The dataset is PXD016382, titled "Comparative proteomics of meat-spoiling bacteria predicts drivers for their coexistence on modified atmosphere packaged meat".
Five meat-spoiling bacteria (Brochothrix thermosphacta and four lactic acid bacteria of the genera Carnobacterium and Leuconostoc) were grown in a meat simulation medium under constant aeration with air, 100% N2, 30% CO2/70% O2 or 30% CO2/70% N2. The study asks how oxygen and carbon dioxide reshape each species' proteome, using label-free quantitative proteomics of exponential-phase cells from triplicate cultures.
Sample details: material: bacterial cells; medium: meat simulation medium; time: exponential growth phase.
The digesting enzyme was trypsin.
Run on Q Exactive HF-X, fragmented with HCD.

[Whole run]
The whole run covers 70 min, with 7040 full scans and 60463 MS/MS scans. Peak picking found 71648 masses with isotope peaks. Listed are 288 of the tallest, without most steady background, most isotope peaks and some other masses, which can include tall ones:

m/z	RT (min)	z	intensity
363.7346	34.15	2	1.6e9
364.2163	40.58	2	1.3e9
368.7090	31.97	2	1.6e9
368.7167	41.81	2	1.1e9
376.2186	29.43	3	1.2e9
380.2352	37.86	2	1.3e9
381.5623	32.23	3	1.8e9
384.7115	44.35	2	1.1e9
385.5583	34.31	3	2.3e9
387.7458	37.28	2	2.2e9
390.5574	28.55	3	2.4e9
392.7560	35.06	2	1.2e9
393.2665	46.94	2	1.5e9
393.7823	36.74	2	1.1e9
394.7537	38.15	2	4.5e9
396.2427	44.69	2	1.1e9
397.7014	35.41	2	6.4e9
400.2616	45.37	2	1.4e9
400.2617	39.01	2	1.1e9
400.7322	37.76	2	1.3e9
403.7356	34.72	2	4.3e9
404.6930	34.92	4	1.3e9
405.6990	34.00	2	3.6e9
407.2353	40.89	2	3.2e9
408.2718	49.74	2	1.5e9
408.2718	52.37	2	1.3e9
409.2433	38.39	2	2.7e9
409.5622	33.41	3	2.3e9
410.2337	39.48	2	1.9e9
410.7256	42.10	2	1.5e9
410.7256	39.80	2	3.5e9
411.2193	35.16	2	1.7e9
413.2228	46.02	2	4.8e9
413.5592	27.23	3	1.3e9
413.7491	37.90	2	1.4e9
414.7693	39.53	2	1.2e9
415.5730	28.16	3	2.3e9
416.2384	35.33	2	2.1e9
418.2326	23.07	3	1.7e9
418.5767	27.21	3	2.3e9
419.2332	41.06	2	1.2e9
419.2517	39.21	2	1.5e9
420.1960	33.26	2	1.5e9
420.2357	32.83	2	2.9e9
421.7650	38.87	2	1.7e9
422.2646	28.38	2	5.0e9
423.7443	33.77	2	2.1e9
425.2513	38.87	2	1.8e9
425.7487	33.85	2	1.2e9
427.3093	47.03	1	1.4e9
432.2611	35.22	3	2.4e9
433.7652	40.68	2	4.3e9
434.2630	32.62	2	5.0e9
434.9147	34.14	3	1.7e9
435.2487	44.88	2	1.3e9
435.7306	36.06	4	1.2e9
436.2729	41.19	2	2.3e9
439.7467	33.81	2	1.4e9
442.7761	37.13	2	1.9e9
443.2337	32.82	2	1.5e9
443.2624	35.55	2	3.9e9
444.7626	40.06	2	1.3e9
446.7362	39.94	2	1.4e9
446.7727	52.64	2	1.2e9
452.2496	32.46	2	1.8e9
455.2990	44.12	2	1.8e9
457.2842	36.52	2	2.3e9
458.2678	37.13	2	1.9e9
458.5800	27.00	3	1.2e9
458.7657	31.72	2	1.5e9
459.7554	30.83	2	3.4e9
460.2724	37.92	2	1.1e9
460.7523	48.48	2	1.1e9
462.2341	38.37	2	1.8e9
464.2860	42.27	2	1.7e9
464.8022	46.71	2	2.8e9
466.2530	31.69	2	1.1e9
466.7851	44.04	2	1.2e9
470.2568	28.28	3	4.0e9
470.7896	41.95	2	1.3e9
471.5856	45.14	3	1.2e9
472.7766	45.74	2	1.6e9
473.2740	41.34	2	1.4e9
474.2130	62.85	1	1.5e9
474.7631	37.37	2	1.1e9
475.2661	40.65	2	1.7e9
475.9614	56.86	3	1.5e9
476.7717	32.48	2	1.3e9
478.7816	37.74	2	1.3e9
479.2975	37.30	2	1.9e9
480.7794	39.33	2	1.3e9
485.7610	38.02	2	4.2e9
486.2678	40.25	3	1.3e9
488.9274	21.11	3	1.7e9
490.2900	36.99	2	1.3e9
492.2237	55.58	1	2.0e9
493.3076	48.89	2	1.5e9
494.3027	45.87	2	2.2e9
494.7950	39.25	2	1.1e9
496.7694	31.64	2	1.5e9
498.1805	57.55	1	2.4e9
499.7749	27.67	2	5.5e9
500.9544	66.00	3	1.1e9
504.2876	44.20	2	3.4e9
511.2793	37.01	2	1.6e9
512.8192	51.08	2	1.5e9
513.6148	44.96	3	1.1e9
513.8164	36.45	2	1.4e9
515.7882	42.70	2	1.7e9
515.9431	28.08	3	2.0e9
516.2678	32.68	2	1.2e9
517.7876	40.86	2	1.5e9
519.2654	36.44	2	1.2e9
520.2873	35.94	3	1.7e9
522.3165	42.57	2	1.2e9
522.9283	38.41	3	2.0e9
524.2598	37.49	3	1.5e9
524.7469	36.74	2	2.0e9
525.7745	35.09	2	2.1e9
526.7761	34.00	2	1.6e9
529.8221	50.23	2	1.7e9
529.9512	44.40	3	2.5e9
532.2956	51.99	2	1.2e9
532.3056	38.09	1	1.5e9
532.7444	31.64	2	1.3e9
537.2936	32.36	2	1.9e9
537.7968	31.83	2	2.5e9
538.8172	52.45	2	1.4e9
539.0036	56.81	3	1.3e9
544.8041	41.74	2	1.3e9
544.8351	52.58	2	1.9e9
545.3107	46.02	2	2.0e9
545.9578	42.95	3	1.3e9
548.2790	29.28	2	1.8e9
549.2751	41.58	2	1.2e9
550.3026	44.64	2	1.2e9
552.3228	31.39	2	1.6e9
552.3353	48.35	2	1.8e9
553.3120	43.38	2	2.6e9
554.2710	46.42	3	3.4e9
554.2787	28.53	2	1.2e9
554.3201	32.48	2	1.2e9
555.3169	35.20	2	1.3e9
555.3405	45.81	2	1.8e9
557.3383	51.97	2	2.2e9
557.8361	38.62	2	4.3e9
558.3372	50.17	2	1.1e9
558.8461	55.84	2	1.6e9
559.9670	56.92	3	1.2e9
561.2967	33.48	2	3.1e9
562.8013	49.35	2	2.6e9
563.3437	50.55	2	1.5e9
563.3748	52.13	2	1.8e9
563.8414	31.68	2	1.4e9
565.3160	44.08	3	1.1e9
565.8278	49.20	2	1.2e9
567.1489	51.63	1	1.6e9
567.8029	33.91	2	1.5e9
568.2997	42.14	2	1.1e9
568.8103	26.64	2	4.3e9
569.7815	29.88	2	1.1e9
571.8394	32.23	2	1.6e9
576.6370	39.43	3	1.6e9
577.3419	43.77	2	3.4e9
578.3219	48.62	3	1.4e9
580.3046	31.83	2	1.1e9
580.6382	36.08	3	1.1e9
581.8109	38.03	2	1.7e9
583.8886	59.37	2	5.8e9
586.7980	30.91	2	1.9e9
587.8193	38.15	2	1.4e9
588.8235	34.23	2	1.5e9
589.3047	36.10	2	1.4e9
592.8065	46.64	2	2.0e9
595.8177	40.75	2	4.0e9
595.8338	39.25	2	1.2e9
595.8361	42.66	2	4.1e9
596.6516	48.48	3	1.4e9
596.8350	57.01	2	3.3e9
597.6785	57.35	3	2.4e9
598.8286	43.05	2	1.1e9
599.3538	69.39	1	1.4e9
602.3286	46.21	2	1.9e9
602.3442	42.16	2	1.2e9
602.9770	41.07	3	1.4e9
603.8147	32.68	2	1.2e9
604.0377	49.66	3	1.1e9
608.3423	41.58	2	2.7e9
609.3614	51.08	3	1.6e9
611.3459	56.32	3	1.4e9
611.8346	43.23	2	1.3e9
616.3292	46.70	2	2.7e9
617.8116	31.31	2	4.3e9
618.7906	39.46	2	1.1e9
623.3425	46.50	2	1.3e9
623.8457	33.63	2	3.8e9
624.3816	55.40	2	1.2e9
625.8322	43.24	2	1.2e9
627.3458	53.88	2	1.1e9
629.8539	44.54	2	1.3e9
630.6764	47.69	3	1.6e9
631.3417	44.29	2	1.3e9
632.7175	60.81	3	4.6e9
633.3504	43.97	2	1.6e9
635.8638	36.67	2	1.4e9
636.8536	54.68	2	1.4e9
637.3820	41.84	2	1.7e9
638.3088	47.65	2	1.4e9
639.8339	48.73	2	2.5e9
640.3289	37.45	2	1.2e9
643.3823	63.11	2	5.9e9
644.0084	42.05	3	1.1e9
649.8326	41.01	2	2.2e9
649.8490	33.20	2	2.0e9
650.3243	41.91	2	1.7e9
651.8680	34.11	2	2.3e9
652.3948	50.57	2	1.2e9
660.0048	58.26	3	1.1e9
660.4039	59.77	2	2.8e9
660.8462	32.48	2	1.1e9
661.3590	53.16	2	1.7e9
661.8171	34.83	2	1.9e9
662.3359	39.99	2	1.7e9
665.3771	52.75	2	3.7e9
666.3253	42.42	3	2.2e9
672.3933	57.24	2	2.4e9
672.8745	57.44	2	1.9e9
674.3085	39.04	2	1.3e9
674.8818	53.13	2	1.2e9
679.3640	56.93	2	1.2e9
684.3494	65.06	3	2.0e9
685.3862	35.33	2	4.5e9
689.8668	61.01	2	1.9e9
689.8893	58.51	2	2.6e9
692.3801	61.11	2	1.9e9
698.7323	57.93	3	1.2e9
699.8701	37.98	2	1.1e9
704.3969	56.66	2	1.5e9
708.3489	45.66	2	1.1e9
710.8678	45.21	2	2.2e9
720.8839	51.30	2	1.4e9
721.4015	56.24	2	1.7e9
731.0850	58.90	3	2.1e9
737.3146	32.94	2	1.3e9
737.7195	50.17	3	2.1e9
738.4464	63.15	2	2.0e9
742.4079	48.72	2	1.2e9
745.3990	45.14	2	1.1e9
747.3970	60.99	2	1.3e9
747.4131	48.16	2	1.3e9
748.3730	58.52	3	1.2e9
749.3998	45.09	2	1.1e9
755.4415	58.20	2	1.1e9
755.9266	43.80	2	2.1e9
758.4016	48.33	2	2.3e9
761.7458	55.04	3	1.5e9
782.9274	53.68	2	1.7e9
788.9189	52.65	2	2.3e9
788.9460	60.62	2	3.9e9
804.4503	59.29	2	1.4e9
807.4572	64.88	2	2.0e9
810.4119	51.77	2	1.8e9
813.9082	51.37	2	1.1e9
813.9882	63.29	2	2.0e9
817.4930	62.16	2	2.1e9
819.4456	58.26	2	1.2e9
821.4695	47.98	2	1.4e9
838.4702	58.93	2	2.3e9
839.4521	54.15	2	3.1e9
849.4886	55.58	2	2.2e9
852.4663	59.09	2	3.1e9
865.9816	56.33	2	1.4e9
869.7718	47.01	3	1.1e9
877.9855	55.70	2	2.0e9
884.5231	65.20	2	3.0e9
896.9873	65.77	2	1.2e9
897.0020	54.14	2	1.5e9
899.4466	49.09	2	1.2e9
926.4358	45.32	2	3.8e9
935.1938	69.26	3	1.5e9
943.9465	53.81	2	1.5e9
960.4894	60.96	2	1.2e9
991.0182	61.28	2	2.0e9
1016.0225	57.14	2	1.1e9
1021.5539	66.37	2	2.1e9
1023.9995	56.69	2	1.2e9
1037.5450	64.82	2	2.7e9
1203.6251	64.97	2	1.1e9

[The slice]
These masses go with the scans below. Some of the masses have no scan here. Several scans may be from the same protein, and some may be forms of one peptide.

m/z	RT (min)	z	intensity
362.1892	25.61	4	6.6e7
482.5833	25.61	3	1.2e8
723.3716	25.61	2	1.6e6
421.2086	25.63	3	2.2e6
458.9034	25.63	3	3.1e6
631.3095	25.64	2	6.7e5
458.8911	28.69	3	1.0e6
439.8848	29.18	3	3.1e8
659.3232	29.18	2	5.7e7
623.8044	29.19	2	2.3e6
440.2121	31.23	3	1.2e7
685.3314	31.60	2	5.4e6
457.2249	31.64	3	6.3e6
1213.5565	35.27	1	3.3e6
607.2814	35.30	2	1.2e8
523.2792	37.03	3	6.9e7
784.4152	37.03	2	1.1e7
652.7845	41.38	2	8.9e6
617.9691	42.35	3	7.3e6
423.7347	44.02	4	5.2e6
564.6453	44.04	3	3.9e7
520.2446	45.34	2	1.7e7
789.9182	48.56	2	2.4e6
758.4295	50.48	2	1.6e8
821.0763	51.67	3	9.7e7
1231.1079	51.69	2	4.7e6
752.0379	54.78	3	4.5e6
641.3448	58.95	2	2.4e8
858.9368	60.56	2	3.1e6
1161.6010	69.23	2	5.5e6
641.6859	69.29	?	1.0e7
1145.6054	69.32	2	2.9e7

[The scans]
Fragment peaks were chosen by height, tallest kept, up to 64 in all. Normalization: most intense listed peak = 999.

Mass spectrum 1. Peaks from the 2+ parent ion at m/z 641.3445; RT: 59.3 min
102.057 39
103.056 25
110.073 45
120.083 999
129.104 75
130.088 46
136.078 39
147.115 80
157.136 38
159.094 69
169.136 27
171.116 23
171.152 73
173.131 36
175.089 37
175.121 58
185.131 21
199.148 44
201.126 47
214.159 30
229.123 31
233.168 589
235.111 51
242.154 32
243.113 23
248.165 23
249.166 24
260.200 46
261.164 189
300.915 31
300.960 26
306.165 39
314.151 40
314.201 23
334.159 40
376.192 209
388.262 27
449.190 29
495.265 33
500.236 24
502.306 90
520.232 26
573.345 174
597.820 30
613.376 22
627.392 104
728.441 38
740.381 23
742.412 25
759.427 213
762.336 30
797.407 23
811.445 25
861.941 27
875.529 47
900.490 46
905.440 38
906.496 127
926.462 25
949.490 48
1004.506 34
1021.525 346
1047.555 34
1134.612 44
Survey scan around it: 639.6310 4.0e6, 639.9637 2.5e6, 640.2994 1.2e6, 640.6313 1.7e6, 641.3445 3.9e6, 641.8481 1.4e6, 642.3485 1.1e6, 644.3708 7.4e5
Ion assignments:
mz,ion
120.083,imm(F)
129.104,y1-H2O
130.088,y1-NH3
147.115,y1
159.094,imm(W)
201.126,int LD-CO
214.159,int QI-CO
229.123,int LD
233.168,a2
242.154,int QI
243.113,int NQ
260.200,y2
261.164,b2
306.165,int FW-CO
314.151,int ANQ
334.159,int FW
376.192,b3
388.262,y3
449.190,int DFW
500.236,int WANQ
502.306,y4
573.345,y5
759.427,y6
906.496,y7
1004.506,y8-NH3
1021.525,y8
1134.612,y9
Interpretation: FLDFWANQIK
Reliability: very high, 99%
Lower-ranked matches: none found

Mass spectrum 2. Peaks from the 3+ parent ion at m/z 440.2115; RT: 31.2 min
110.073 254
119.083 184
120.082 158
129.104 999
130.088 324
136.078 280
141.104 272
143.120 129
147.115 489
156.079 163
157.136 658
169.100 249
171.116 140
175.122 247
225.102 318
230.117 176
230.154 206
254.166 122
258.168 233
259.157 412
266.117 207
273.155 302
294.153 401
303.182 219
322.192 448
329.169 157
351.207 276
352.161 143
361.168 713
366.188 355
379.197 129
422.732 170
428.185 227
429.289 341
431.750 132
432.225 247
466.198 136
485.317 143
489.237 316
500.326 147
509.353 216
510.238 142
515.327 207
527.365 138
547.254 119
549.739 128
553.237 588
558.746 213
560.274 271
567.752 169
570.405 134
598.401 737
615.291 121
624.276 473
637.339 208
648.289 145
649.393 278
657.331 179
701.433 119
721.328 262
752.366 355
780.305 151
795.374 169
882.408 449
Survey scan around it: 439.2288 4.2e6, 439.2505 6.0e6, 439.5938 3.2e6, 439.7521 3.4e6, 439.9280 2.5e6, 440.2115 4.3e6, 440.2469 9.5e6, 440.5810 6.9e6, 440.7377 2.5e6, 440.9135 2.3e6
Ion assignments:
mz,ion
110.073,imm(H)
120.082,imm(F)
157.136,a2
175.122,y1
303.182,y2
432.225,y3
510.238,y8^2
547.254,y4
558.746,y9-H2O^2
567.752,y9^2
615.291,y10-H2O^2
795.374,y6
882.408,y7
Interpretation: ALN(deam)HSFTDEQR
Reliability: very high, 98%
Lower-ranked matches: none found

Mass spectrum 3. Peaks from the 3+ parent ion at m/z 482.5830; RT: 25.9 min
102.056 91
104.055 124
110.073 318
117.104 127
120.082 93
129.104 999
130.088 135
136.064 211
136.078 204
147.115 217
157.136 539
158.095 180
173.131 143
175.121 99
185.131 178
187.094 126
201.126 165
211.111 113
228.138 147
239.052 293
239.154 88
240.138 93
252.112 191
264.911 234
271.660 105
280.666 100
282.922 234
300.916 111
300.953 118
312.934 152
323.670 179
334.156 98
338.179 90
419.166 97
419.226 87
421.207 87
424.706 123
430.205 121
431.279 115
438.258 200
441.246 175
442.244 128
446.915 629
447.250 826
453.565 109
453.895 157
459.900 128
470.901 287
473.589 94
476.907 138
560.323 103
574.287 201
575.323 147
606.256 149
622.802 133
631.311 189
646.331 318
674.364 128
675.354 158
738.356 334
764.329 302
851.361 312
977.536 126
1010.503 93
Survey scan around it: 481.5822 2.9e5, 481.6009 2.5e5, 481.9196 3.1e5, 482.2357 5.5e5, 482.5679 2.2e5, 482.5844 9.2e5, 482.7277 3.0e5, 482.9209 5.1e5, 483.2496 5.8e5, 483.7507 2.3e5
Ion assignments:
mz,ion
102.056,imm(E)
110.073,imm(H)
120.082,imm(F)
129.104,y1-H2O
130.088,y1-NH3
147.115,y1
157.136,a2
185.131,b2
271.660,y4-H2O^2
280.666,y4^2
338.179,y5^2
421.207,y10^3
431.279,y3
476.907,precursor-NH3^3
560.323,y4
574.287,y9^2
622.802,y10-NH3^2
631.311,y10^2
675.354,y5
1010.503,y8
Interpretation: ALNHSFTDEQRK
Reliability: very high, 99%
Lower-ranked matches: none found

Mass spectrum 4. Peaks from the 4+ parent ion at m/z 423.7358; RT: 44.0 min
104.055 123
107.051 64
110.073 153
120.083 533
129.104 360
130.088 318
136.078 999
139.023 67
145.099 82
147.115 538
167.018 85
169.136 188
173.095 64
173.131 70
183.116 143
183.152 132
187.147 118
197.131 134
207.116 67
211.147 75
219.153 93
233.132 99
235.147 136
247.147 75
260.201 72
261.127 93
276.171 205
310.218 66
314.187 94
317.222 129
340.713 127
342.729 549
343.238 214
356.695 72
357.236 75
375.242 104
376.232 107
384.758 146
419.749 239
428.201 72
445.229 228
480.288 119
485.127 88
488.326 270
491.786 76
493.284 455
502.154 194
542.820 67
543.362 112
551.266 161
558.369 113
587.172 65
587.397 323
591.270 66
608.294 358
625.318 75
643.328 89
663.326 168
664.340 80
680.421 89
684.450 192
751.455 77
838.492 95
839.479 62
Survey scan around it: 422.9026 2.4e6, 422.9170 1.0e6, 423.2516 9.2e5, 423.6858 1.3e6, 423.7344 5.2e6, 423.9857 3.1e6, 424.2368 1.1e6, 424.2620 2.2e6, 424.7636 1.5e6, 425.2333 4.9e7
Ion assignments:
mz,ion
104.055,imm(M)
110.073,imm(H)
120.083,imm(F)
129.104,y1-H2O
130.088,y1-NH3
136.078,imm(Y)
147.115,y1
169.136,int PV-CO
183.152,int LP-CO
197.131,int PV
211.147,int LP
219.153,int VF-CO
247.147,int VF
310.218,int LPV
314.187,b3
340.713,y6^2
343.238,y3
376.232,y7^2
419.749,y8^2
428.201,b4-NH3
445.229,b4
493.284,y9^2
542.820,y10^2
543.362,y5
591.270,b5-NH3
608.294,b5
680.421,y6
751.455,y7
838.492,y8
Interpretation: KNAMYVFSAHSLPVK
Reliability: very high, 99%
Lower-ranked matches: none found

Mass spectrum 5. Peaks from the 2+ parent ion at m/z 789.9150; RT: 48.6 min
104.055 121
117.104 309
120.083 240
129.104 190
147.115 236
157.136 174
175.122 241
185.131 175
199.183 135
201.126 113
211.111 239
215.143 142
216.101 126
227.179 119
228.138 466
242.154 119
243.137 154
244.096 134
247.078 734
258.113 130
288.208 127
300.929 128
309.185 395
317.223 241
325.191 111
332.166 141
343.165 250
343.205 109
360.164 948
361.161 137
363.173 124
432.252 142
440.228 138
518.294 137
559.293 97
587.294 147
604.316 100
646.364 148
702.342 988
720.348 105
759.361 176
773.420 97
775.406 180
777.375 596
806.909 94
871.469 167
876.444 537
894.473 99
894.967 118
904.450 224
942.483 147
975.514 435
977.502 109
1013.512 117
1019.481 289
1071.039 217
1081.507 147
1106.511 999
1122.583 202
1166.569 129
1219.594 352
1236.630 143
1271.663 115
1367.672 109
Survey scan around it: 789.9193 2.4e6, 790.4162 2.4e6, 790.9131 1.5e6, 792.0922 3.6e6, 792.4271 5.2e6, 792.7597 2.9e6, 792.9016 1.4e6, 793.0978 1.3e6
Ion assignments:
mz,ion
120.083,imm(F)
175.122,y1
216.101,int SAG
242.154,b3
325.191,b4-H2O
343.205,b4
363.173,int TNF
587.294,b6-NH3
604.316,b6
702.342,y6-H2O
720.348,y6
759.361,y7-H2O
777.375,y7
876.444,y8
975.514,y9
1122.583,y10
1219.594,y11-NH3
1236.630,y11
Interpretation: AGITNFVVGW(ox)QSAGR
Reliability: moderate, 70%
Lower-ranked matches: none found

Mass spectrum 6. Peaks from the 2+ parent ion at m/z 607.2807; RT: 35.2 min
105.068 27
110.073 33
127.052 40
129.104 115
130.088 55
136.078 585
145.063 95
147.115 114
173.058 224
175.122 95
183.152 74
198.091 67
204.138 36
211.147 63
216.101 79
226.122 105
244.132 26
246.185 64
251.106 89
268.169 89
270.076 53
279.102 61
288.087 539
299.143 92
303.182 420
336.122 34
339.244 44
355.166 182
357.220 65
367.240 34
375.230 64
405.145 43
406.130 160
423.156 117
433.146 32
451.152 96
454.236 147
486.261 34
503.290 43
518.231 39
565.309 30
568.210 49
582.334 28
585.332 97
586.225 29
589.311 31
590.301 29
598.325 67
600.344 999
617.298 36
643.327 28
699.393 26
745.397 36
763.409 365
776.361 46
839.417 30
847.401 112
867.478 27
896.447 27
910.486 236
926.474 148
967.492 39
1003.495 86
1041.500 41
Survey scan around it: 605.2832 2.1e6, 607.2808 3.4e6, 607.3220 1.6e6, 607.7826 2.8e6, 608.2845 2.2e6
Ion assignments:
mz,ion
129.104,y1-H2O
130.088,y1-NH3
136.078,imm(Y)
145.063,a2
147.115,y1
173.058,b2
226.122,int PQ
246.185,y2
251.106,int DY-CO
270.076,b3-H2O
279.102,int DY
288.087,b3
336.122,int GDY
355.166,int PQE
357.220,y3-H2O
375.230,y3
423.156,a4
433.146,b4-H2O
451.152,b4
454.236,int PQEV
486.261,y4-NH3
503.290,y4
518.231,int YPQE
582.334,y5-H2O
600.344,y5
745.397,y6-H2O
763.409,y6
926.474,y7
1041.500,y8
Interpretation: DGDYYPQEVK
Reliability: very high, 99%
Lower-ranked matches: none found

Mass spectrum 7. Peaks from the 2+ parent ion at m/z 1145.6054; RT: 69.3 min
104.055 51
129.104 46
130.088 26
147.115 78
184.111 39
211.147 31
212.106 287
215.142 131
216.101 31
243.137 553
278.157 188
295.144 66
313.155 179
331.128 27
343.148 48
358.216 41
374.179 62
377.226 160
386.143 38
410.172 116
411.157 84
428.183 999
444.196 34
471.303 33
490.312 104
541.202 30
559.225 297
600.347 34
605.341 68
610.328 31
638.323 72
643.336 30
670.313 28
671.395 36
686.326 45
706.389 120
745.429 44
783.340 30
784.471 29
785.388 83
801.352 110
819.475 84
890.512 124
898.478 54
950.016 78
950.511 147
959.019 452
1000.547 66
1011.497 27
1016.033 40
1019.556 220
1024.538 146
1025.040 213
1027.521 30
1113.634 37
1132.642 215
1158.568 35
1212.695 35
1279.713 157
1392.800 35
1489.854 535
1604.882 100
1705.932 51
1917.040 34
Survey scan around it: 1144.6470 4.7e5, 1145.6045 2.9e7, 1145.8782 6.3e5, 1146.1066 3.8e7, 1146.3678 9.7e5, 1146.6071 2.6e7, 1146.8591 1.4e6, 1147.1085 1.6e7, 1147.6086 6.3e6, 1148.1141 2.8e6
Ion assignments:
mz,ion
104.055,imm(M)
129.104,y1-H2O
130.088,y1-NH3
147.115,y1
184.111,int PN-CO
211.147,int PL
212.106,int PN
215.142,a2
216.101,int NT
243.137,b2
278.157,y2
295.144,int PNT-H2O
313.155,int PNT
331.128,int NTD
343.148,int MPN
358.216,int PLF
374.179,b3
377.226,y3
428.183,int PNTD
444.196,int MPNT
471.303,int PLFI
490.312,y4
600.347,int PLFIE
605.341,y5
638.323,int PNTDPL
686.326,b6
706.389,y6
745.429,y13^2
783.340,b7-H2O
801.352,b7
819.475,y7
890.512,y8
950.016,y17-H2O^2
950.511,y17-NH3^2
959.019,y17^2
1011.497,b9
1016.033,y18-NH3^2
1019.556,y9
1024.538,y18^2
1025.040,y18^2 M+1
1132.642,y10
1158.568,b10
1279.713,y11
1392.800,y12
1489.854,y13
1604.882,y14
1705.932,y15
1917.040,y17
Interpretation: LEMPNTDPLFIEALTDIVMK
Reliability: very high, 99%
Lower-ranked matches: none found

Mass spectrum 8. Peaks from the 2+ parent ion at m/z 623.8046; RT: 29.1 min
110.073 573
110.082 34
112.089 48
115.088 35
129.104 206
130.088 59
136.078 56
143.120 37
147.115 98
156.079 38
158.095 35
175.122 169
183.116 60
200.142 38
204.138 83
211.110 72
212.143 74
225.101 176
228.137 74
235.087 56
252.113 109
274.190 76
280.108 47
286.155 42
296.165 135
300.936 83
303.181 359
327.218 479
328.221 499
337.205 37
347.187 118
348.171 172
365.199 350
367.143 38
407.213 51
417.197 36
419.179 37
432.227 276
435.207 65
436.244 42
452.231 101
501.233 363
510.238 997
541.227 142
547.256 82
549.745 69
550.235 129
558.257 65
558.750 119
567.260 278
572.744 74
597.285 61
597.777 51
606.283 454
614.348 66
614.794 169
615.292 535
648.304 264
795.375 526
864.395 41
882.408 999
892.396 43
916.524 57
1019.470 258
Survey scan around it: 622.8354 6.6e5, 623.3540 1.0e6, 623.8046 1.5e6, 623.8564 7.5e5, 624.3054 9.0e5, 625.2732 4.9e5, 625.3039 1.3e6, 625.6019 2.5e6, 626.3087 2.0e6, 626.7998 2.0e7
Relative to scan 2, the neutral mass is about 72.02 Da lighter. Shared peaks include scan 2's y1, y2, y3, y4, y6, y7 and y8^2.
Ion assignments:
mz,ion
110.073,imm(H)
112.089,imm(R-NH3)
158.095,y1-NH3
175.122,y1
200.142,a2
211.110,b2-NH3
225.101,int HS
228.137,b2
252.113,int NH
286.155,y2-NH3
303.181,y2
337.205,a3
347.187,b3-H2O
348.171,b3-NH3
365.199,b3
432.227,y3
435.207,b4-NH3
452.231,b4
501.233,y8-H2O^2
510.238,y8^2
547.256,y4
558.257,y9-H2O^2
558.750,y9-NH3^2
567.260,y9^2
614.794,precursor-H2O^2
615.292,precursor-NH3^2
648.304,y5
795.375,y6
864.395,y7-H2O
882.408,y7
1019.470,y8
Interpretation: LNHSFTDEQR
Reliability: very high, 99%
Lower-ranked matches: none found

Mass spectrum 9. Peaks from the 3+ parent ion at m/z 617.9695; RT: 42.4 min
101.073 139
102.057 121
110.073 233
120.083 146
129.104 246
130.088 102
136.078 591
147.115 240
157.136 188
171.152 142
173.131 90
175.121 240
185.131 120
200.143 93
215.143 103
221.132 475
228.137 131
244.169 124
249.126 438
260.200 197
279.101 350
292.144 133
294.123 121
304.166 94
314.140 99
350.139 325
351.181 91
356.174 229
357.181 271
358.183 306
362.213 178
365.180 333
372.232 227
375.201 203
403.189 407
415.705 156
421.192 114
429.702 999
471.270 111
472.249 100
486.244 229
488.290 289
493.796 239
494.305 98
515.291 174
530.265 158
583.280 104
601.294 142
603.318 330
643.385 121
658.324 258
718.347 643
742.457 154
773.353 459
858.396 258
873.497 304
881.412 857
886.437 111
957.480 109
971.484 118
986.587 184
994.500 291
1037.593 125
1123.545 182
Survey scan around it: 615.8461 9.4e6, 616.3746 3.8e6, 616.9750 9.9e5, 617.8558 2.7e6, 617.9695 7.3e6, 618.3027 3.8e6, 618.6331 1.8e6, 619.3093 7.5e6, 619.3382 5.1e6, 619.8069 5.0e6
Ion assignments:
mz,ion
101.073,imm(Q)
102.057,imm(E)
110.073,imm(H)
136.078,imm(Y)
157.136,int LA-CO
175.121,y1
185.131,int LA
279.101,int YD
292.144,b6-H2O^2
304.166,y2
314.140,b3-H2O
356.174,b7-H2O^2
365.180,b7^2
375.201,y3
403.189,b4
421.192,b8-NH3^2
429.702,b8^2
472.249,int TQEL
486.244,b9^2
488.290,y4
583.280,b6-H2O
601.294,b6
603.318,y5
718.347,y6
858.396,b8
881.412,y7
971.484,b9
994.500,y8
1123.545,y9
Interpretation: HGHAPTQELYDDLAER
Reliability: very high, 99%
Lower-ranked matches: none found

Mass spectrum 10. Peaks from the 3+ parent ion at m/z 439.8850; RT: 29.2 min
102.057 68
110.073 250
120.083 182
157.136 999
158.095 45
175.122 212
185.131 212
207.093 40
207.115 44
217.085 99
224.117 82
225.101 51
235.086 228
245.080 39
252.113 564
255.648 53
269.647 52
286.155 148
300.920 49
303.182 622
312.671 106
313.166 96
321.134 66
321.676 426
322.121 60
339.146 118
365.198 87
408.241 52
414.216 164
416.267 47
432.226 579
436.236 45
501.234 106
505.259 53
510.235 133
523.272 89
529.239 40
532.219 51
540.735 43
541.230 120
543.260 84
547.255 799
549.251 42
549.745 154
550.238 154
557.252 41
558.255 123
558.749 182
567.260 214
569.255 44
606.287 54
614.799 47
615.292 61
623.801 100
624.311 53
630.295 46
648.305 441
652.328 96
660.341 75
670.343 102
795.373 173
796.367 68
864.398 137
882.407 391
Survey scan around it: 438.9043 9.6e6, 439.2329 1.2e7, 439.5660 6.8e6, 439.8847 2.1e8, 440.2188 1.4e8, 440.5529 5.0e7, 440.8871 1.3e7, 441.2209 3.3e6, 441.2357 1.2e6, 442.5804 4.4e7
Against scan 2, the neutral mass is about 0.98 Da lighter. Recurring here: scan 2's y1, y2, y3, y4, y6, y7 and y8^2. Shifted by that mass, divided by the ion's charge: that scan's y9^2 to 567.260.
Ion assignments:
mz,ion
102.057,imm(E)
110.073,imm(H)
120.083,imm(F)
157.136,a2
158.095,y1-NH3
175.122,y1
185.131,b2
207.093,int HS-H2O
217.085,int TD
224.117,int NH-CO
225.101,int HS
245.080,int DE
252.113,int NH
286.155,y2-NH3
303.182,y2
321.134,int NHS-H2O
339.146,int NHS
365.198,int LNH
408.241,a4
414.216,y3-H2O
432.226,y3
436.236,b4
501.234,y8-H2O^2
505.259,b5-H2O
510.235,y8^2
523.272,b5
529.239,y4-H2O
547.255,y4
558.255,y9-H2O^2
558.749,y9-NH3^2
567.260,y9^2
614.799,y10-H2O^2
615.292,y10-NH3^2
623.801,y10^2
630.295,y5-H2O
648.305,y5
652.328,b6-H2O
670.343,b6
795.373,y6
864.398,y7-H2O
882.407,y7
Interpretation: ALNHSFTDEQR
Reliability: very high, 99%
Lower-ranked matches: none found

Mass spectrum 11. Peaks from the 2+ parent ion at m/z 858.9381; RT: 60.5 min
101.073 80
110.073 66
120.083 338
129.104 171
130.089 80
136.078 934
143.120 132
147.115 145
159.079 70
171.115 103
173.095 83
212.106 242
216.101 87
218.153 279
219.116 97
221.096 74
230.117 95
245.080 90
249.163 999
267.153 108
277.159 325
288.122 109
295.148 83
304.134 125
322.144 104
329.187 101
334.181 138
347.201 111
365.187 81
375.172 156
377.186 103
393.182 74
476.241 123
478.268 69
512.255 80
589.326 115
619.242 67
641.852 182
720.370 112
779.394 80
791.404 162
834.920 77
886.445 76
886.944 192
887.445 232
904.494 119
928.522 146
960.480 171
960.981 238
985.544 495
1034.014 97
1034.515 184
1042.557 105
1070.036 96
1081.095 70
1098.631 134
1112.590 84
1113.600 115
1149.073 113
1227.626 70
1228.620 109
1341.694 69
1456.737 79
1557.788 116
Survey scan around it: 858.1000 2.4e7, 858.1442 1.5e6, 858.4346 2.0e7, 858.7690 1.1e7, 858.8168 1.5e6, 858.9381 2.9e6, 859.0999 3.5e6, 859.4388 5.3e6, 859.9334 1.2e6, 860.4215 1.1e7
Ion assignments:
mz,ion
173.095,b2
288.122,b3
619.242,b5
641.852,y11-H2O^2
928.522,y8
985.544,y9
1098.631,y10
Interpretation: TADEW(ox)IGPDVLDLTR
Reliability: low, 40%
Lower-ranked matches: none found

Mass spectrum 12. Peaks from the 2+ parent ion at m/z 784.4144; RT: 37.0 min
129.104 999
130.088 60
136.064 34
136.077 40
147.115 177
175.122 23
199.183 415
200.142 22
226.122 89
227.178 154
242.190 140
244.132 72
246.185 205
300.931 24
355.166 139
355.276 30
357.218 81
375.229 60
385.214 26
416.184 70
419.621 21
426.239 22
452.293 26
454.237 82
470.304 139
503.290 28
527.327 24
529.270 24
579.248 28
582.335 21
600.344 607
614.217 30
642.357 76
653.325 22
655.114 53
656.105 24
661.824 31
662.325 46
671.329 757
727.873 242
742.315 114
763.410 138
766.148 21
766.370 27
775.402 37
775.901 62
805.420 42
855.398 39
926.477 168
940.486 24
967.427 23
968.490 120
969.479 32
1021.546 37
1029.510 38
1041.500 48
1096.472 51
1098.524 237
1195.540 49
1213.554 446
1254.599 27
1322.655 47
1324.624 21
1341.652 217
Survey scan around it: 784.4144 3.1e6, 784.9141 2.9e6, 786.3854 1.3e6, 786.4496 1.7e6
Against scan 6, the neutral mass is about 354.27 Da heavier. Recurring here: scan 6's y1, y2, y3, y4, y5, y6, y7 and y8. Shifted by that mass: that scan's b2 to 527.327 (b5 here), b3 to 642.357 (b6 here), b4 to 805.420 (b7 here).
Ion assignments:
mz,ion
129.104,y1-H2O
130.088,y1-NH3
136.077,imm(Y)
147.115,y1
199.183,a2
226.122,int PQ
227.178,b2
242.190,int LK
244.132,int KD
246.185,y2
355.166,int PQE
355.276,b3
357.218,y3-H2O
375.229,y3
416.184,int KDGD
452.293,b4-H2O
454.237,int PQEV
470.304,b4
503.290,y4
527.327,b5
582.335,y5-H2O
600.344,y5
642.357,b6
661.824,b11^2
662.325,y11-H2O^2
671.329,y11^2
727.873,y12^2
763.410,y6
775.402,precursor-H2O^2
775.901,precursor-NH3^2
805.420,b7
926.477,y7
940.486,a8
968.490,b8
1041.500,y8
1098.524,y9
1195.540,y10-H2O
1213.554,y10
1322.655,b11
1324.624,y11-NH3
1341.652,y11
Interpretation: ILKDGDYYPQEVK
Reliability: very high, 99%
Lower-ranked matches: none found

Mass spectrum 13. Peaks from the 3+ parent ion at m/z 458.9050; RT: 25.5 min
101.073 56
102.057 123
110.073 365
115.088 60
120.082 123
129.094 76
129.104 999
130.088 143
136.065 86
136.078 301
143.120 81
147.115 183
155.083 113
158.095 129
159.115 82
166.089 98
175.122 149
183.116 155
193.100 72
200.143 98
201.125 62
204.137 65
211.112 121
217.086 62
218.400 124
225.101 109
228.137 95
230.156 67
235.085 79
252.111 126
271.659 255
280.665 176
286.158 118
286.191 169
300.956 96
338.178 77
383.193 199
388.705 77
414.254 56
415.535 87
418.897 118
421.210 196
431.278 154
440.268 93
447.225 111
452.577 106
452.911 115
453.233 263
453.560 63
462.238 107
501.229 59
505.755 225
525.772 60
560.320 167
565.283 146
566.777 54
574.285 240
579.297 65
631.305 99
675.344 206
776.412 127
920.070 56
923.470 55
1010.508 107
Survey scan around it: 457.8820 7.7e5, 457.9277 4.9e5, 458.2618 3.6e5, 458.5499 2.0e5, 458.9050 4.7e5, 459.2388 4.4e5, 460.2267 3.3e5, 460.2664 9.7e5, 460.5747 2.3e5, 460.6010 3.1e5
Against scan 3, the neutral mass is about 71.03 Da lighter. The two peak together, so the shorter may have broken off the longer in the ion source. The peaks in common include scan 3's y3, y4, y4^2, y5^2, y8, y9^2, y10^2 and y10^3.
Ion assignments:
mz,ion
101.073,imm(Q)
102.057,imm(E)
110.073,imm(H)
120.082,imm(F)
129.104,y1-H2O
130.088,y1-NH3
147.115,y1
200.143,a2
211.112,b2-NH3
217.086,int TD
225.101,int HS
228.137,b2
252.111,int NH
271.659,y4-H2O^2
280.665,y4^2
286.191,y2-NH3
338.178,y5^2
383.193,y9^3
388.705,y6^2
414.254,y3-NH3
421.210,y10^3
431.278,y3
453.233,y7-H2O^2
462.238,y7^2
505.755,y8^2
560.320,y4
565.283,y9-H2O^2
574.285,y9^2
631.305,y10^2
923.470,y7
1010.508,y8
Interpretation: LNHSFTDEQRK
Reliability: very high, 99%
Lower-ranked matches: none found

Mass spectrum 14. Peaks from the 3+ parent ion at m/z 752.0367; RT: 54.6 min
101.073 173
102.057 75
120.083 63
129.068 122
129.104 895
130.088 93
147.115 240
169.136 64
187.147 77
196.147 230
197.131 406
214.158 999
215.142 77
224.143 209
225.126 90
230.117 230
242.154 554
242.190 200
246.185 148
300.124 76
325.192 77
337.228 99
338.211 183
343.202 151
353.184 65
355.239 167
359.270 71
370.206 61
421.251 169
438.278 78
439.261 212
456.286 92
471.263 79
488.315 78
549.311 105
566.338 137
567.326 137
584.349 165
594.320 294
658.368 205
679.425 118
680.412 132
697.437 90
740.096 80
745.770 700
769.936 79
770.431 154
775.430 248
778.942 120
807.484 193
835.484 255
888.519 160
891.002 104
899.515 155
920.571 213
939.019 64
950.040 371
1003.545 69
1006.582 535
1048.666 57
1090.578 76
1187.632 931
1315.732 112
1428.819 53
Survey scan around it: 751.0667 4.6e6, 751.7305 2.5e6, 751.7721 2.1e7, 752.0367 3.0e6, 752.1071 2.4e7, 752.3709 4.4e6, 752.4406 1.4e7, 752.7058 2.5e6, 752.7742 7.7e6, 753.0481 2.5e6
Ion assignments:
mz,ion
130.088,y1-NH3
147.115,y1
230.117,b4-H2O^2
Interpretation: HIEPWIEEAVVEM(ox)ENDGIK
Reliability: low, 60%
Lower-ranked matches: none found

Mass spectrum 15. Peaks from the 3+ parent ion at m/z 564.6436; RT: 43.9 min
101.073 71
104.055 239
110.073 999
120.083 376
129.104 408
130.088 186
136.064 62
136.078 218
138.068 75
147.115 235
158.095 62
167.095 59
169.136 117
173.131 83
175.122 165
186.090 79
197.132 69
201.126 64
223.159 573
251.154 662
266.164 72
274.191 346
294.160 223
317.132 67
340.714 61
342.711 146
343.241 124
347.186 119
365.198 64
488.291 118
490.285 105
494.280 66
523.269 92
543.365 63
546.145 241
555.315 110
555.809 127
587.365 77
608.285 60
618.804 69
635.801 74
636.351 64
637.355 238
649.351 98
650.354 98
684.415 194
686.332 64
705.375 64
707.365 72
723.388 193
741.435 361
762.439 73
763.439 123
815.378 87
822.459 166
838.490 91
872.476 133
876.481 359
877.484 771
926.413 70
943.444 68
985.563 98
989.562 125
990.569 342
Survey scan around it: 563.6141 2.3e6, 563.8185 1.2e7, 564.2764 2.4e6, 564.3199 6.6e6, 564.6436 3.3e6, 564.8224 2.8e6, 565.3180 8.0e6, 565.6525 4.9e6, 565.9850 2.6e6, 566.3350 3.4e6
Same neutral mass as scan 4, at another charge and at about the same time. Recurring here: that scan's y1, y3, y6^2 and y8.
Ion assignments:
mz,ion
104.055,imm(M)
110.073,imm(H)
120.083,imm(F)
129.104,y1-H2O
130.088,y1-NH3
136.078,imm(Y)
147.115,y1
317.132,int NAM
340.714,y6^2
343.241,y3
618.804,b11^2
707.365,b6
838.490,y8
985.563,y9
Interpretation: KNAMYVFSAHSLPVK
Reliability: very high, 99%
Lower-ranked matches: none found
Apparently also in the isolation window: TVGHVTQVMGPVVDVR/3 at m/z 565.31, with y1 175.122, b2 201.126, y2 274.191, y4 488.291, b5 494.280, y6 684.415, b7 723.388, y7 741.435, b8 822.459, y8 872.476

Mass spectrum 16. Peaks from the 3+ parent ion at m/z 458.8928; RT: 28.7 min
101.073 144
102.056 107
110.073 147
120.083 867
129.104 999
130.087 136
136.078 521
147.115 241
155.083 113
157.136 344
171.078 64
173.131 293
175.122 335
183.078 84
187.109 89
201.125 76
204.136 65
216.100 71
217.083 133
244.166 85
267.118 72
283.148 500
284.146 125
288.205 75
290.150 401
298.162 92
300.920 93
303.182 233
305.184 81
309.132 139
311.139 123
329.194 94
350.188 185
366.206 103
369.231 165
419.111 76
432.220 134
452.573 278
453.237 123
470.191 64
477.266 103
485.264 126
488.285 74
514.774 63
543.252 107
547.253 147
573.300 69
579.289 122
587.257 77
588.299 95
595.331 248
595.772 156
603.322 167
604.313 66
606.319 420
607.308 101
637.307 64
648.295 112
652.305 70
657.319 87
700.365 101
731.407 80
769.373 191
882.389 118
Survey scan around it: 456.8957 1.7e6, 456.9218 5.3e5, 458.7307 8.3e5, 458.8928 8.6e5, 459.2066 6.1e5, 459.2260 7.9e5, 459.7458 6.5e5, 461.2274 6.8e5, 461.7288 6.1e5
Relative to scan 10, the neutral mass is about 57.02 Da heavier. Recurring here: that scan's y1, y2, y3, y4, y5 and y7. Moved by the same mass, divided by the ion's charge: scan 10's y9^2 to 595.772, y10^2 to 652.305.
Ion assignments:
mz,ion
101.073,imm(Q)
102.056,imm(E)
110.073,imm(H)
120.083,imm(F)
157.136,a2
175.122,y1
303.182,y2
432.220,y3
547.253,y4
587.257,y9-NH3^2
595.772,y9^2
648.295,y5
652.305,y10^2
882.389,y7
Interpretation: ALNH(cam)SFTDEQR
Reliability: moderate, 70%
Lower-ranked matches: none found

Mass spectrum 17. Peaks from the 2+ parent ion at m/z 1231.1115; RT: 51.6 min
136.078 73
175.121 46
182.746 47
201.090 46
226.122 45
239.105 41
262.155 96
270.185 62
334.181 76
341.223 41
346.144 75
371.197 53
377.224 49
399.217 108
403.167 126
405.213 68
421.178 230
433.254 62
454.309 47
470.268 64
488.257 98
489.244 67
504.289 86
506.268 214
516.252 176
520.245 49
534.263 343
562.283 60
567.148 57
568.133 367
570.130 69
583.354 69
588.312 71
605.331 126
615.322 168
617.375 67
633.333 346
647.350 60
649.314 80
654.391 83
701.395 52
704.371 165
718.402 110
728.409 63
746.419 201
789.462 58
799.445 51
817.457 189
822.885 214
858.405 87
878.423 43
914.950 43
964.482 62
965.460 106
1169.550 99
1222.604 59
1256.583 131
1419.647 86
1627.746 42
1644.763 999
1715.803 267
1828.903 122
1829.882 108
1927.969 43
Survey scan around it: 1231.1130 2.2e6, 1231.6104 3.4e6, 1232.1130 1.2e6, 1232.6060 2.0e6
Ion assignments:
mz,ion
136.078,imm(Y)
175.121,y1
201.090,b2
226.122,int PQ
262.155,y2
270.185,int GIV
334.181,int YGI
346.144,b3-H2O
399.217,y3
403.167,b4-H2O
421.178,b4
433.254,int YGIV
506.268,a5
516.252,b5-H2O
534.263,b5
562.283,y4
615.322,b6-H2O
633.333,b6
649.314,y5
728.409,b7-H2O
746.419,b7
789.462,a8
799.445,b8-H2O
817.457,b8
822.885,y14^2
858.405,y15^2
878.423,y7
914.950,y16^2
964.482,y17^2
965.460,y8
1169.550,y10
1222.604,precursor-NH3^2
1256.583,y11
1419.647,y12
1627.746,y14-NH3
1644.763,y14
1715.803,y15
1828.903,y16
1927.969,y17
Interpretation: EAYGIVLAPQYSGFSTQSYHSR
Reliability: very high, 99%
Lower-ranked matches: none found

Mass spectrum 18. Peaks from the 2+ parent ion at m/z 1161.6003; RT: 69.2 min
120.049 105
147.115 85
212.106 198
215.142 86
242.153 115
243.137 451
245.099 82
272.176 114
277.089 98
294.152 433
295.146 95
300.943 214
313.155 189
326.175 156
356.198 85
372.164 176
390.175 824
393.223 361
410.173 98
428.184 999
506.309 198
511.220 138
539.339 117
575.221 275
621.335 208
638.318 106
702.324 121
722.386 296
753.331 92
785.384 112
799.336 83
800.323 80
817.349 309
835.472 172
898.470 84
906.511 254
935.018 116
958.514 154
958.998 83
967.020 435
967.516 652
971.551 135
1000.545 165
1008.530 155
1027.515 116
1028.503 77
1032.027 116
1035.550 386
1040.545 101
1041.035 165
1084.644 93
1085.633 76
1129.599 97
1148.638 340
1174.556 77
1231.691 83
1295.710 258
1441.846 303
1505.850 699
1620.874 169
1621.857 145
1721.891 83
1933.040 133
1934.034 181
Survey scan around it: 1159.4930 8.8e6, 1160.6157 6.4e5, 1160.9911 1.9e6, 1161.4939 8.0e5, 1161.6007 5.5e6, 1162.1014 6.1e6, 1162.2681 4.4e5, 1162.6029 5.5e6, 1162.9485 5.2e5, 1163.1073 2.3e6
Against scan 7, this peptide measures about 31.99 Da heavier. The peaks in common include that scan's b2 and y1. Shifted by that mass, divided by the ion's charge: that scan's y18^2 to 1040.545.
Ion assignments:
mz,ion
147.115,y1
212.106,int PN
215.142,a2
243.137,b2
245.099,int M(ox)P
277.089,int EM(ox)
294.152,y2
295.146,int PNT-H2O
313.155,int PNT
326.175,b3-CH4SO
372.164,b3-H2O
390.175,b3
393.223,y3
428.184,int PNTD
506.309,y4
621.335,y5
702.324,b6
722.386,y6
799.336,b7-H2O
800.323,b7-NH3
817.349,b7
835.472,y7
906.511,y8
935.018,y17-CH4SO^2
958.514,y17-NH3^2
967.020,y17^2
967.516,y17^2 M+1
971.551,y9-CH4SO
1008.530,y18-CH4SO^2
1032.027,y18-NH3^2
1035.550,y9
1040.545,y18^2
1084.644,y10-CH4SO
1129.599,precursor-CH4SO^2
1148.638,y10
1174.556,b10
1295.710,y11
1441.846,y13-CH4SO
1505.850,y13
1620.874,y14
1933.040,y17
1934.034,y17 M+1
Interpretation: LEM(ox)PNTDPLFIEALTDIVM(ox)K
Reliability: very high, 99%
Lower-ranked matches: none found

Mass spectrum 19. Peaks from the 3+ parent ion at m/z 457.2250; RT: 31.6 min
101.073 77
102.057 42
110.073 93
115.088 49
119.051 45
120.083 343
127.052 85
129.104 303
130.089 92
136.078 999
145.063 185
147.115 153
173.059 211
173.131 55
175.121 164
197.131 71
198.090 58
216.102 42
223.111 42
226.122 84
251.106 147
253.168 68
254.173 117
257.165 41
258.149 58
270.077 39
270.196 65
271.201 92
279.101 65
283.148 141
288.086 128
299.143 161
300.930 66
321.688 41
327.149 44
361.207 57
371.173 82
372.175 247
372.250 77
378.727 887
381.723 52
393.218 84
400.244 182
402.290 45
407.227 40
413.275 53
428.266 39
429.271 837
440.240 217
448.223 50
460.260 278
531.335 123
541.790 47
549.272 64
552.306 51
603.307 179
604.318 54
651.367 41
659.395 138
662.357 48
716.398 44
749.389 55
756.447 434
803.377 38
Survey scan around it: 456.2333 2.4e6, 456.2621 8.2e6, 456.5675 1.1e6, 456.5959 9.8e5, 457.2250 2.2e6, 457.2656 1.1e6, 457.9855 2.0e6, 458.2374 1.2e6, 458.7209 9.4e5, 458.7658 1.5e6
Compared with scan 6, the neutral mass is about 156.11 Da heavier. The peaks in common include scan 6's b2 and b3. Shifted by that mass: that scan's y2 to 402.290 (y3 here), y3 to 531.335 (y4 here), y4 to 659.395 (y5 here), y5 to 756.447 (y6 here).
Ion assignments:
mz,ion
101.073,imm(Q)
102.057,imm(E)
136.078,imm(Y)
145.063,a2
173.059,b2
175.121,y1
226.122,int PQ
251.106,int DY-CO
257.165,y4-H2O^2
270.077,b3-H2O
279.101,int DY
288.086,b3
321.688,y5-NH3^2
378.727,y6^2
402.290,y3
460.260,y7^2
531.335,y4
541.790,y8^2
659.395,y5
756.447,y6
Interpretation: DGDYYPQEVKR
Reliability: very high, 99%
Lower-ranked matches: none found

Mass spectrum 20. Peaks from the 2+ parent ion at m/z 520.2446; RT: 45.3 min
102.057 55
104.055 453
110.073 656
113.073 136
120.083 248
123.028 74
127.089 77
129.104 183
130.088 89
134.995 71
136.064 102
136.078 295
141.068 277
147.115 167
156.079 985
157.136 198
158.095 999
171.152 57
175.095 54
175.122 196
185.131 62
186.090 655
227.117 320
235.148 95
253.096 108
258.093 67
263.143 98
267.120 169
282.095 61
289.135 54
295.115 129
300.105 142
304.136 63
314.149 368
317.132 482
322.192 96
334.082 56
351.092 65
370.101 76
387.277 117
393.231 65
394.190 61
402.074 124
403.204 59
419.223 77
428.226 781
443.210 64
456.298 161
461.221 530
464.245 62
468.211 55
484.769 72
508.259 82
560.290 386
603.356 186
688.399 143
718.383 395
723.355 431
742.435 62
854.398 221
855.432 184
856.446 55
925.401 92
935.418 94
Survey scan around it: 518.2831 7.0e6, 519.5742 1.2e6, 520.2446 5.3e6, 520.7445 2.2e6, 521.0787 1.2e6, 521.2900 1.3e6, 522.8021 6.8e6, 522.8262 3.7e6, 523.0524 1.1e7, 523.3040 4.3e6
Ion assignments:
mz,ion
104.055,imm(M)
110.073,imm(H)
120.083,imm(F)
136.078,imm(Y)
156.079,y1
158.095,a2
186.090,b2
227.117,y2
235.148,int YV-CO
263.143,int YV
267.120,int MY-CO
289.135,a3
295.115,int MY
300.105,b3-NH3
314.149,y3
317.132,b3
443.210,y4-H2O
461.221,y4
560.290,y5
723.355,y6
854.398,y7
Interpretation: NAMYVFSAH
Reliability: very high, 99%
Lower-ranked matches: none found

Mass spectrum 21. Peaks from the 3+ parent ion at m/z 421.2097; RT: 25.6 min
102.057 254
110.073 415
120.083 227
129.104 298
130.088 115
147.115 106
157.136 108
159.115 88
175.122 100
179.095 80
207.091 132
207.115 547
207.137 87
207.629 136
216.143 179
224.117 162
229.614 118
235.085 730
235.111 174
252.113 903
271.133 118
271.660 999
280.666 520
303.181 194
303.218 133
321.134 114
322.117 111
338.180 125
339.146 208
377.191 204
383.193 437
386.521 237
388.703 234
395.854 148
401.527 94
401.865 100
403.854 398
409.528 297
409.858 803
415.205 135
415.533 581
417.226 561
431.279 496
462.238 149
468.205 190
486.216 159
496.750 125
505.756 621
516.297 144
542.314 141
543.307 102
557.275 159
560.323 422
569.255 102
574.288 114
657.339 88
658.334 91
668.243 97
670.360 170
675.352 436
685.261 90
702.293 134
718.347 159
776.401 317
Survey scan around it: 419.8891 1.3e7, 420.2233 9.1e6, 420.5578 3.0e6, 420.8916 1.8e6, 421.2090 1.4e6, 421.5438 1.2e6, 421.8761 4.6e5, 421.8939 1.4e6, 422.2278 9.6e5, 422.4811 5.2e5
Compared with scan 13, this peptide measures about 113.09 Da lighter. The two peak together, so the shorter may have broken off the longer in the ion source. Shared peaks include that scan's y4, y4^2, y5^2, y6^2, y7^2, y8^2, y9^2 and y9^3.
Ion assignments:
mz,ion
102.057,imm(E)
110.073,imm(H)
120.083,imm(F)
129.104,y1-H2O
130.088,y1-NH3
147.115,y1
207.115,int SF-CO
207.629,y3-NH3^2
216.143,y3^2
224.117,a2
235.085,b2-NH3
235.111,int SF
252.113,b2
271.660,y4-H2O^2
280.666,y4^2
303.218,y2
321.134,b3-H2O
322.117,b3-NH3
338.180,y5^2
339.146,b3
383.193,y9^3
388.703,y6^2
415.205,precursor-H2O^3
415.533,precursor-NH3^3
431.279,y3
462.238,y7^2
468.205,b4-H2O
486.216,b4
496.750,y8-H2O^2
505.756,y8^2
542.314,y4-H2O
560.323,y4
569.255,b5-H2O
574.288,y9^2
657.339,y5-H2O
675.352,y5
685.261,b6-NH3
702.293,b6
776.401,y6
Interpretation: NHSFTDEQRK
Reliability: very high, 99%
Lower-ranked matches: none found

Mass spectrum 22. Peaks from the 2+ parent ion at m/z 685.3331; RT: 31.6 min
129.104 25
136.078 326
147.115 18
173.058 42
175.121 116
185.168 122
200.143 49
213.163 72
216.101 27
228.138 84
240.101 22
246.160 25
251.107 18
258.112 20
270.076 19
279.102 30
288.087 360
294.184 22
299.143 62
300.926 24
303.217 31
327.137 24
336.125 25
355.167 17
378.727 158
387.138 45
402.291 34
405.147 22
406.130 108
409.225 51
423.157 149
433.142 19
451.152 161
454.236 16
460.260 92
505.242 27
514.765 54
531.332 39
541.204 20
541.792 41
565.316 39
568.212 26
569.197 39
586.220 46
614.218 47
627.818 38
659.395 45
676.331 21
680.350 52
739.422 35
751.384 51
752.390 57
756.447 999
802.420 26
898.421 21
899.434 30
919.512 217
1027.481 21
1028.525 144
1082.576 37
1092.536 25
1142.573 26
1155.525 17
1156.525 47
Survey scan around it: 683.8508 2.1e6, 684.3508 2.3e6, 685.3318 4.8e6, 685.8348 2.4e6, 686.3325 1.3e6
Same neutral mass as scan 19, at another charge and at about the same time. Shared peaks include that scan's y1, y3, y4, y5, y6, y6^2, y7^2 and y8^2.
Ion assignments:
mz,ion
136.078,imm(Y)
173.058,b2
175.121,y1
240.101,int QE-H2O
251.107,int DY-CO
258.112,int QE
270.076,b3-H2O
279.102,int DY
288.087,b3
299.143,int YY-CO
303.217,y2
327.137,int YY
336.125,int GDY
355.167,int PQE
378.727,y6^2
402.291,y3
423.157,a4
433.142,b4-H2O
451.152,b4
454.236,int PQEV
460.260,y7^2
531.332,y4
541.792,y8^2
586.220,a5
614.218,b5
627.818,y10^2
659.395,y5
676.331,precursor-H2O^2
739.422,y6-NH3
756.447,y6
919.512,y7
1082.576,y8
Interpretation: DGDYYPQEVKR
Reliability: very high, 99%
Lower-ranked matches: none found

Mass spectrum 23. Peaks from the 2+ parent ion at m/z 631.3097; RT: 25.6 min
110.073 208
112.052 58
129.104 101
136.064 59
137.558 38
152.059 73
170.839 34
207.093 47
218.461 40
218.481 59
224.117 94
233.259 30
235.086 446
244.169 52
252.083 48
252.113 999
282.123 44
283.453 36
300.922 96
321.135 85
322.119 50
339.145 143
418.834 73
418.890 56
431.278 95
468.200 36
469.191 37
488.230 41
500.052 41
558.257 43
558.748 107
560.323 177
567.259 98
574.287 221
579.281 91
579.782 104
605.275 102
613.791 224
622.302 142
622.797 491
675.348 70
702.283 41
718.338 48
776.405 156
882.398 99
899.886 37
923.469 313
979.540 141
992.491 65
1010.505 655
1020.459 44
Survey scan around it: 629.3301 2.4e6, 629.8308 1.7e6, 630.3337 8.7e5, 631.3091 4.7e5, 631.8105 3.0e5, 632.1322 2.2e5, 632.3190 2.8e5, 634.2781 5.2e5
Same neutral mass as scan 21, in a different charge state and at about the same time. Shared peaks include scan 21's b2, b3, y3, y4, y5, y6 and y9^2.
Ion assignments:
mz,ion
110.073,imm(H)
129.104,y1-H2O
224.117,a2
235.086,b2-NH3
252.113,b2
321.135,b3-H2O
322.119,b3-NH3
339.145,b3
431.278,y3
468.200,b4-H2O
469.191,b4-NH3
558.257,b9^2
560.323,y4
574.287,y9^2
622.302,precursor-H2O^2
622.797,precursor-NH3^2
675.348,y5
776.405,y6
923.469,y7
992.491,y8-H2O
1010.505,y8
Interpretation: NHSFTDEQRK
Reliability: very high, 99%
Lower-ranked matches: none found

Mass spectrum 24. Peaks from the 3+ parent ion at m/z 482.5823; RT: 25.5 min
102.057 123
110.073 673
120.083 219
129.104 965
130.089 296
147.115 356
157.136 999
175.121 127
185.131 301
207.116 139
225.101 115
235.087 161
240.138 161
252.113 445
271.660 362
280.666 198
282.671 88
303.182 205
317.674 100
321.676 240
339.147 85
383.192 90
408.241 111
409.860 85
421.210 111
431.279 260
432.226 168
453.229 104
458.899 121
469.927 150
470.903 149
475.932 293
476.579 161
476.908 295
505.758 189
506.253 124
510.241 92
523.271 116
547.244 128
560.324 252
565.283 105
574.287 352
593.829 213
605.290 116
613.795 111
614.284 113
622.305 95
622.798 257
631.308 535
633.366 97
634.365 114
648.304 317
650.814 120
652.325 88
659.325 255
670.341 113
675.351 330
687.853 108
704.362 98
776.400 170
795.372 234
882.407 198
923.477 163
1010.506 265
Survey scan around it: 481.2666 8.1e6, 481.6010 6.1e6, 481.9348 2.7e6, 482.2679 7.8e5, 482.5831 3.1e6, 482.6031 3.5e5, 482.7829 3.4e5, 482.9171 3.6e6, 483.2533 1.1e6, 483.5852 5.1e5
Same precursor as scan 3 and at about the same time. Recurring here: scan 3's y3, y4, y4^2, y5, y8, y9^2, y10^2 and y10^3.
Ion assignments:
mz,ion
102.057,imm(E)
110.073,imm(H)
120.083,imm(F)
129.104,y1-H2O
130.089,y1-NH3
147.115,y1
157.136,a2
185.131,b2
225.101,int HS
252.113,int NH
271.660,y4-H2O^2
280.666,y4^2
339.147,int NHS
383.192,y9^3
421.210,y10^3
431.279,y3
476.579,precursor-H2O^3
476.908,precursor-NH3^3
505.758,y8^2
523.271,b5
560.324,y4
565.283,y9-H2O^2
574.287,y9^2
622.305,y10-H2O^2
622.798,y10-NH3^2
631.308,y10^2
652.325,b6-H2O
670.341,b6
675.351,y5
687.853,y11^2
776.400,y6
923.477,y7
1010.506,y8
Interpretation: ALNHSFTDEQRK
Reliability: very high, 99%
Lower-ranked matches: none found

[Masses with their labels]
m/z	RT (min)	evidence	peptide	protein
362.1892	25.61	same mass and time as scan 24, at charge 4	ALNHSFTDEQRK	hemH
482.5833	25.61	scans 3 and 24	ALNHSFTDEQRK	hemH
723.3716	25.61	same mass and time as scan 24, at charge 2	ALNHSFTDEQRK	hemH
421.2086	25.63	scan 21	NHSFTDEQRK	hemH
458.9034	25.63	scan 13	LNHSFTDEQRK	hemH
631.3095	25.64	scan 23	NHSFTDEQRK	hemH
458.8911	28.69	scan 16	ALNH(cam)SFTDEQR (uncertain)	hemH, if the peptide is right
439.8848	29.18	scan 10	ALNHSFTDEQR	hemH
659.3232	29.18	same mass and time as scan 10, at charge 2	ALNHSFTDEQR	hemH
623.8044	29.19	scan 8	LNHSFTDEQR	hemH
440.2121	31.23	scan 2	ALN(deam)HSFTDEQR	hemH
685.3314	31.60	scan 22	DGDYYPQEVKR	hemH
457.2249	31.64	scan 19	DGDYYPQEVKR	hemH
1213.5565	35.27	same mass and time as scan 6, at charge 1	DGDYYPQEVK	hemH
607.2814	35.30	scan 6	DGDYYPQEVK	hemH
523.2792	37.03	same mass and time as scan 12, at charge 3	ILKDGDYYPQEVK	hemH
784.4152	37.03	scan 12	ILKDGDYYPQEVK	hemH
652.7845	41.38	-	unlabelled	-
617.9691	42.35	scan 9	HGHAPTQELYDDLAER	hemH
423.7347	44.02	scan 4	KNAMYVFSAHSLPVK	hemH
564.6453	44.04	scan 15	KNAMYVFSAHSLPVK	hemH
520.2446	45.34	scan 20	NAMYVFSAH	hemH
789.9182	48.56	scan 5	AGITNFVVGW(ox)QSAGR (uncertain)	hemH, if the peptide is right
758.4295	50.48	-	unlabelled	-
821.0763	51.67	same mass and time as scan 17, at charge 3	EAYGIVLAPQYSGFSTQSYHSR	hemH
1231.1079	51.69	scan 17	EAYGIVLAPQYSGFSTQSYHSR	hemH
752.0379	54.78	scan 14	HIEPWIEEAVVEM(ox)ENDGIK (uncertain)	hemH, if the peptide is right
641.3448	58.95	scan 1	FLDFWANQIK	hemH
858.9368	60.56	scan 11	TADEW(ox)IGPDVLDLTR (only a guess)	hemH, if the peptide is right
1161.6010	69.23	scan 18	LEM(ox)PNTDPLFIEALTDIVM(ox)K	hemH
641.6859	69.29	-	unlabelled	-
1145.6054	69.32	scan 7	LEMPNTDPLFIEALTDIVMK	hemH

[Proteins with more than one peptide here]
- Scans 1, 2, 3, 4, 6, 7, 8, 9, 10, 12, 13, 15, 17, 18, 19, 20, 21, 22, 23 and 24: 14 peptides of Coproporphyrin III ferrochelatase (hemH, A0A2X0R689). These scans cover residues 29-44, 105-126, 152-201 and 285-304 of its 310 residues. Scans 5, 11, 14 and 16 may belong here too.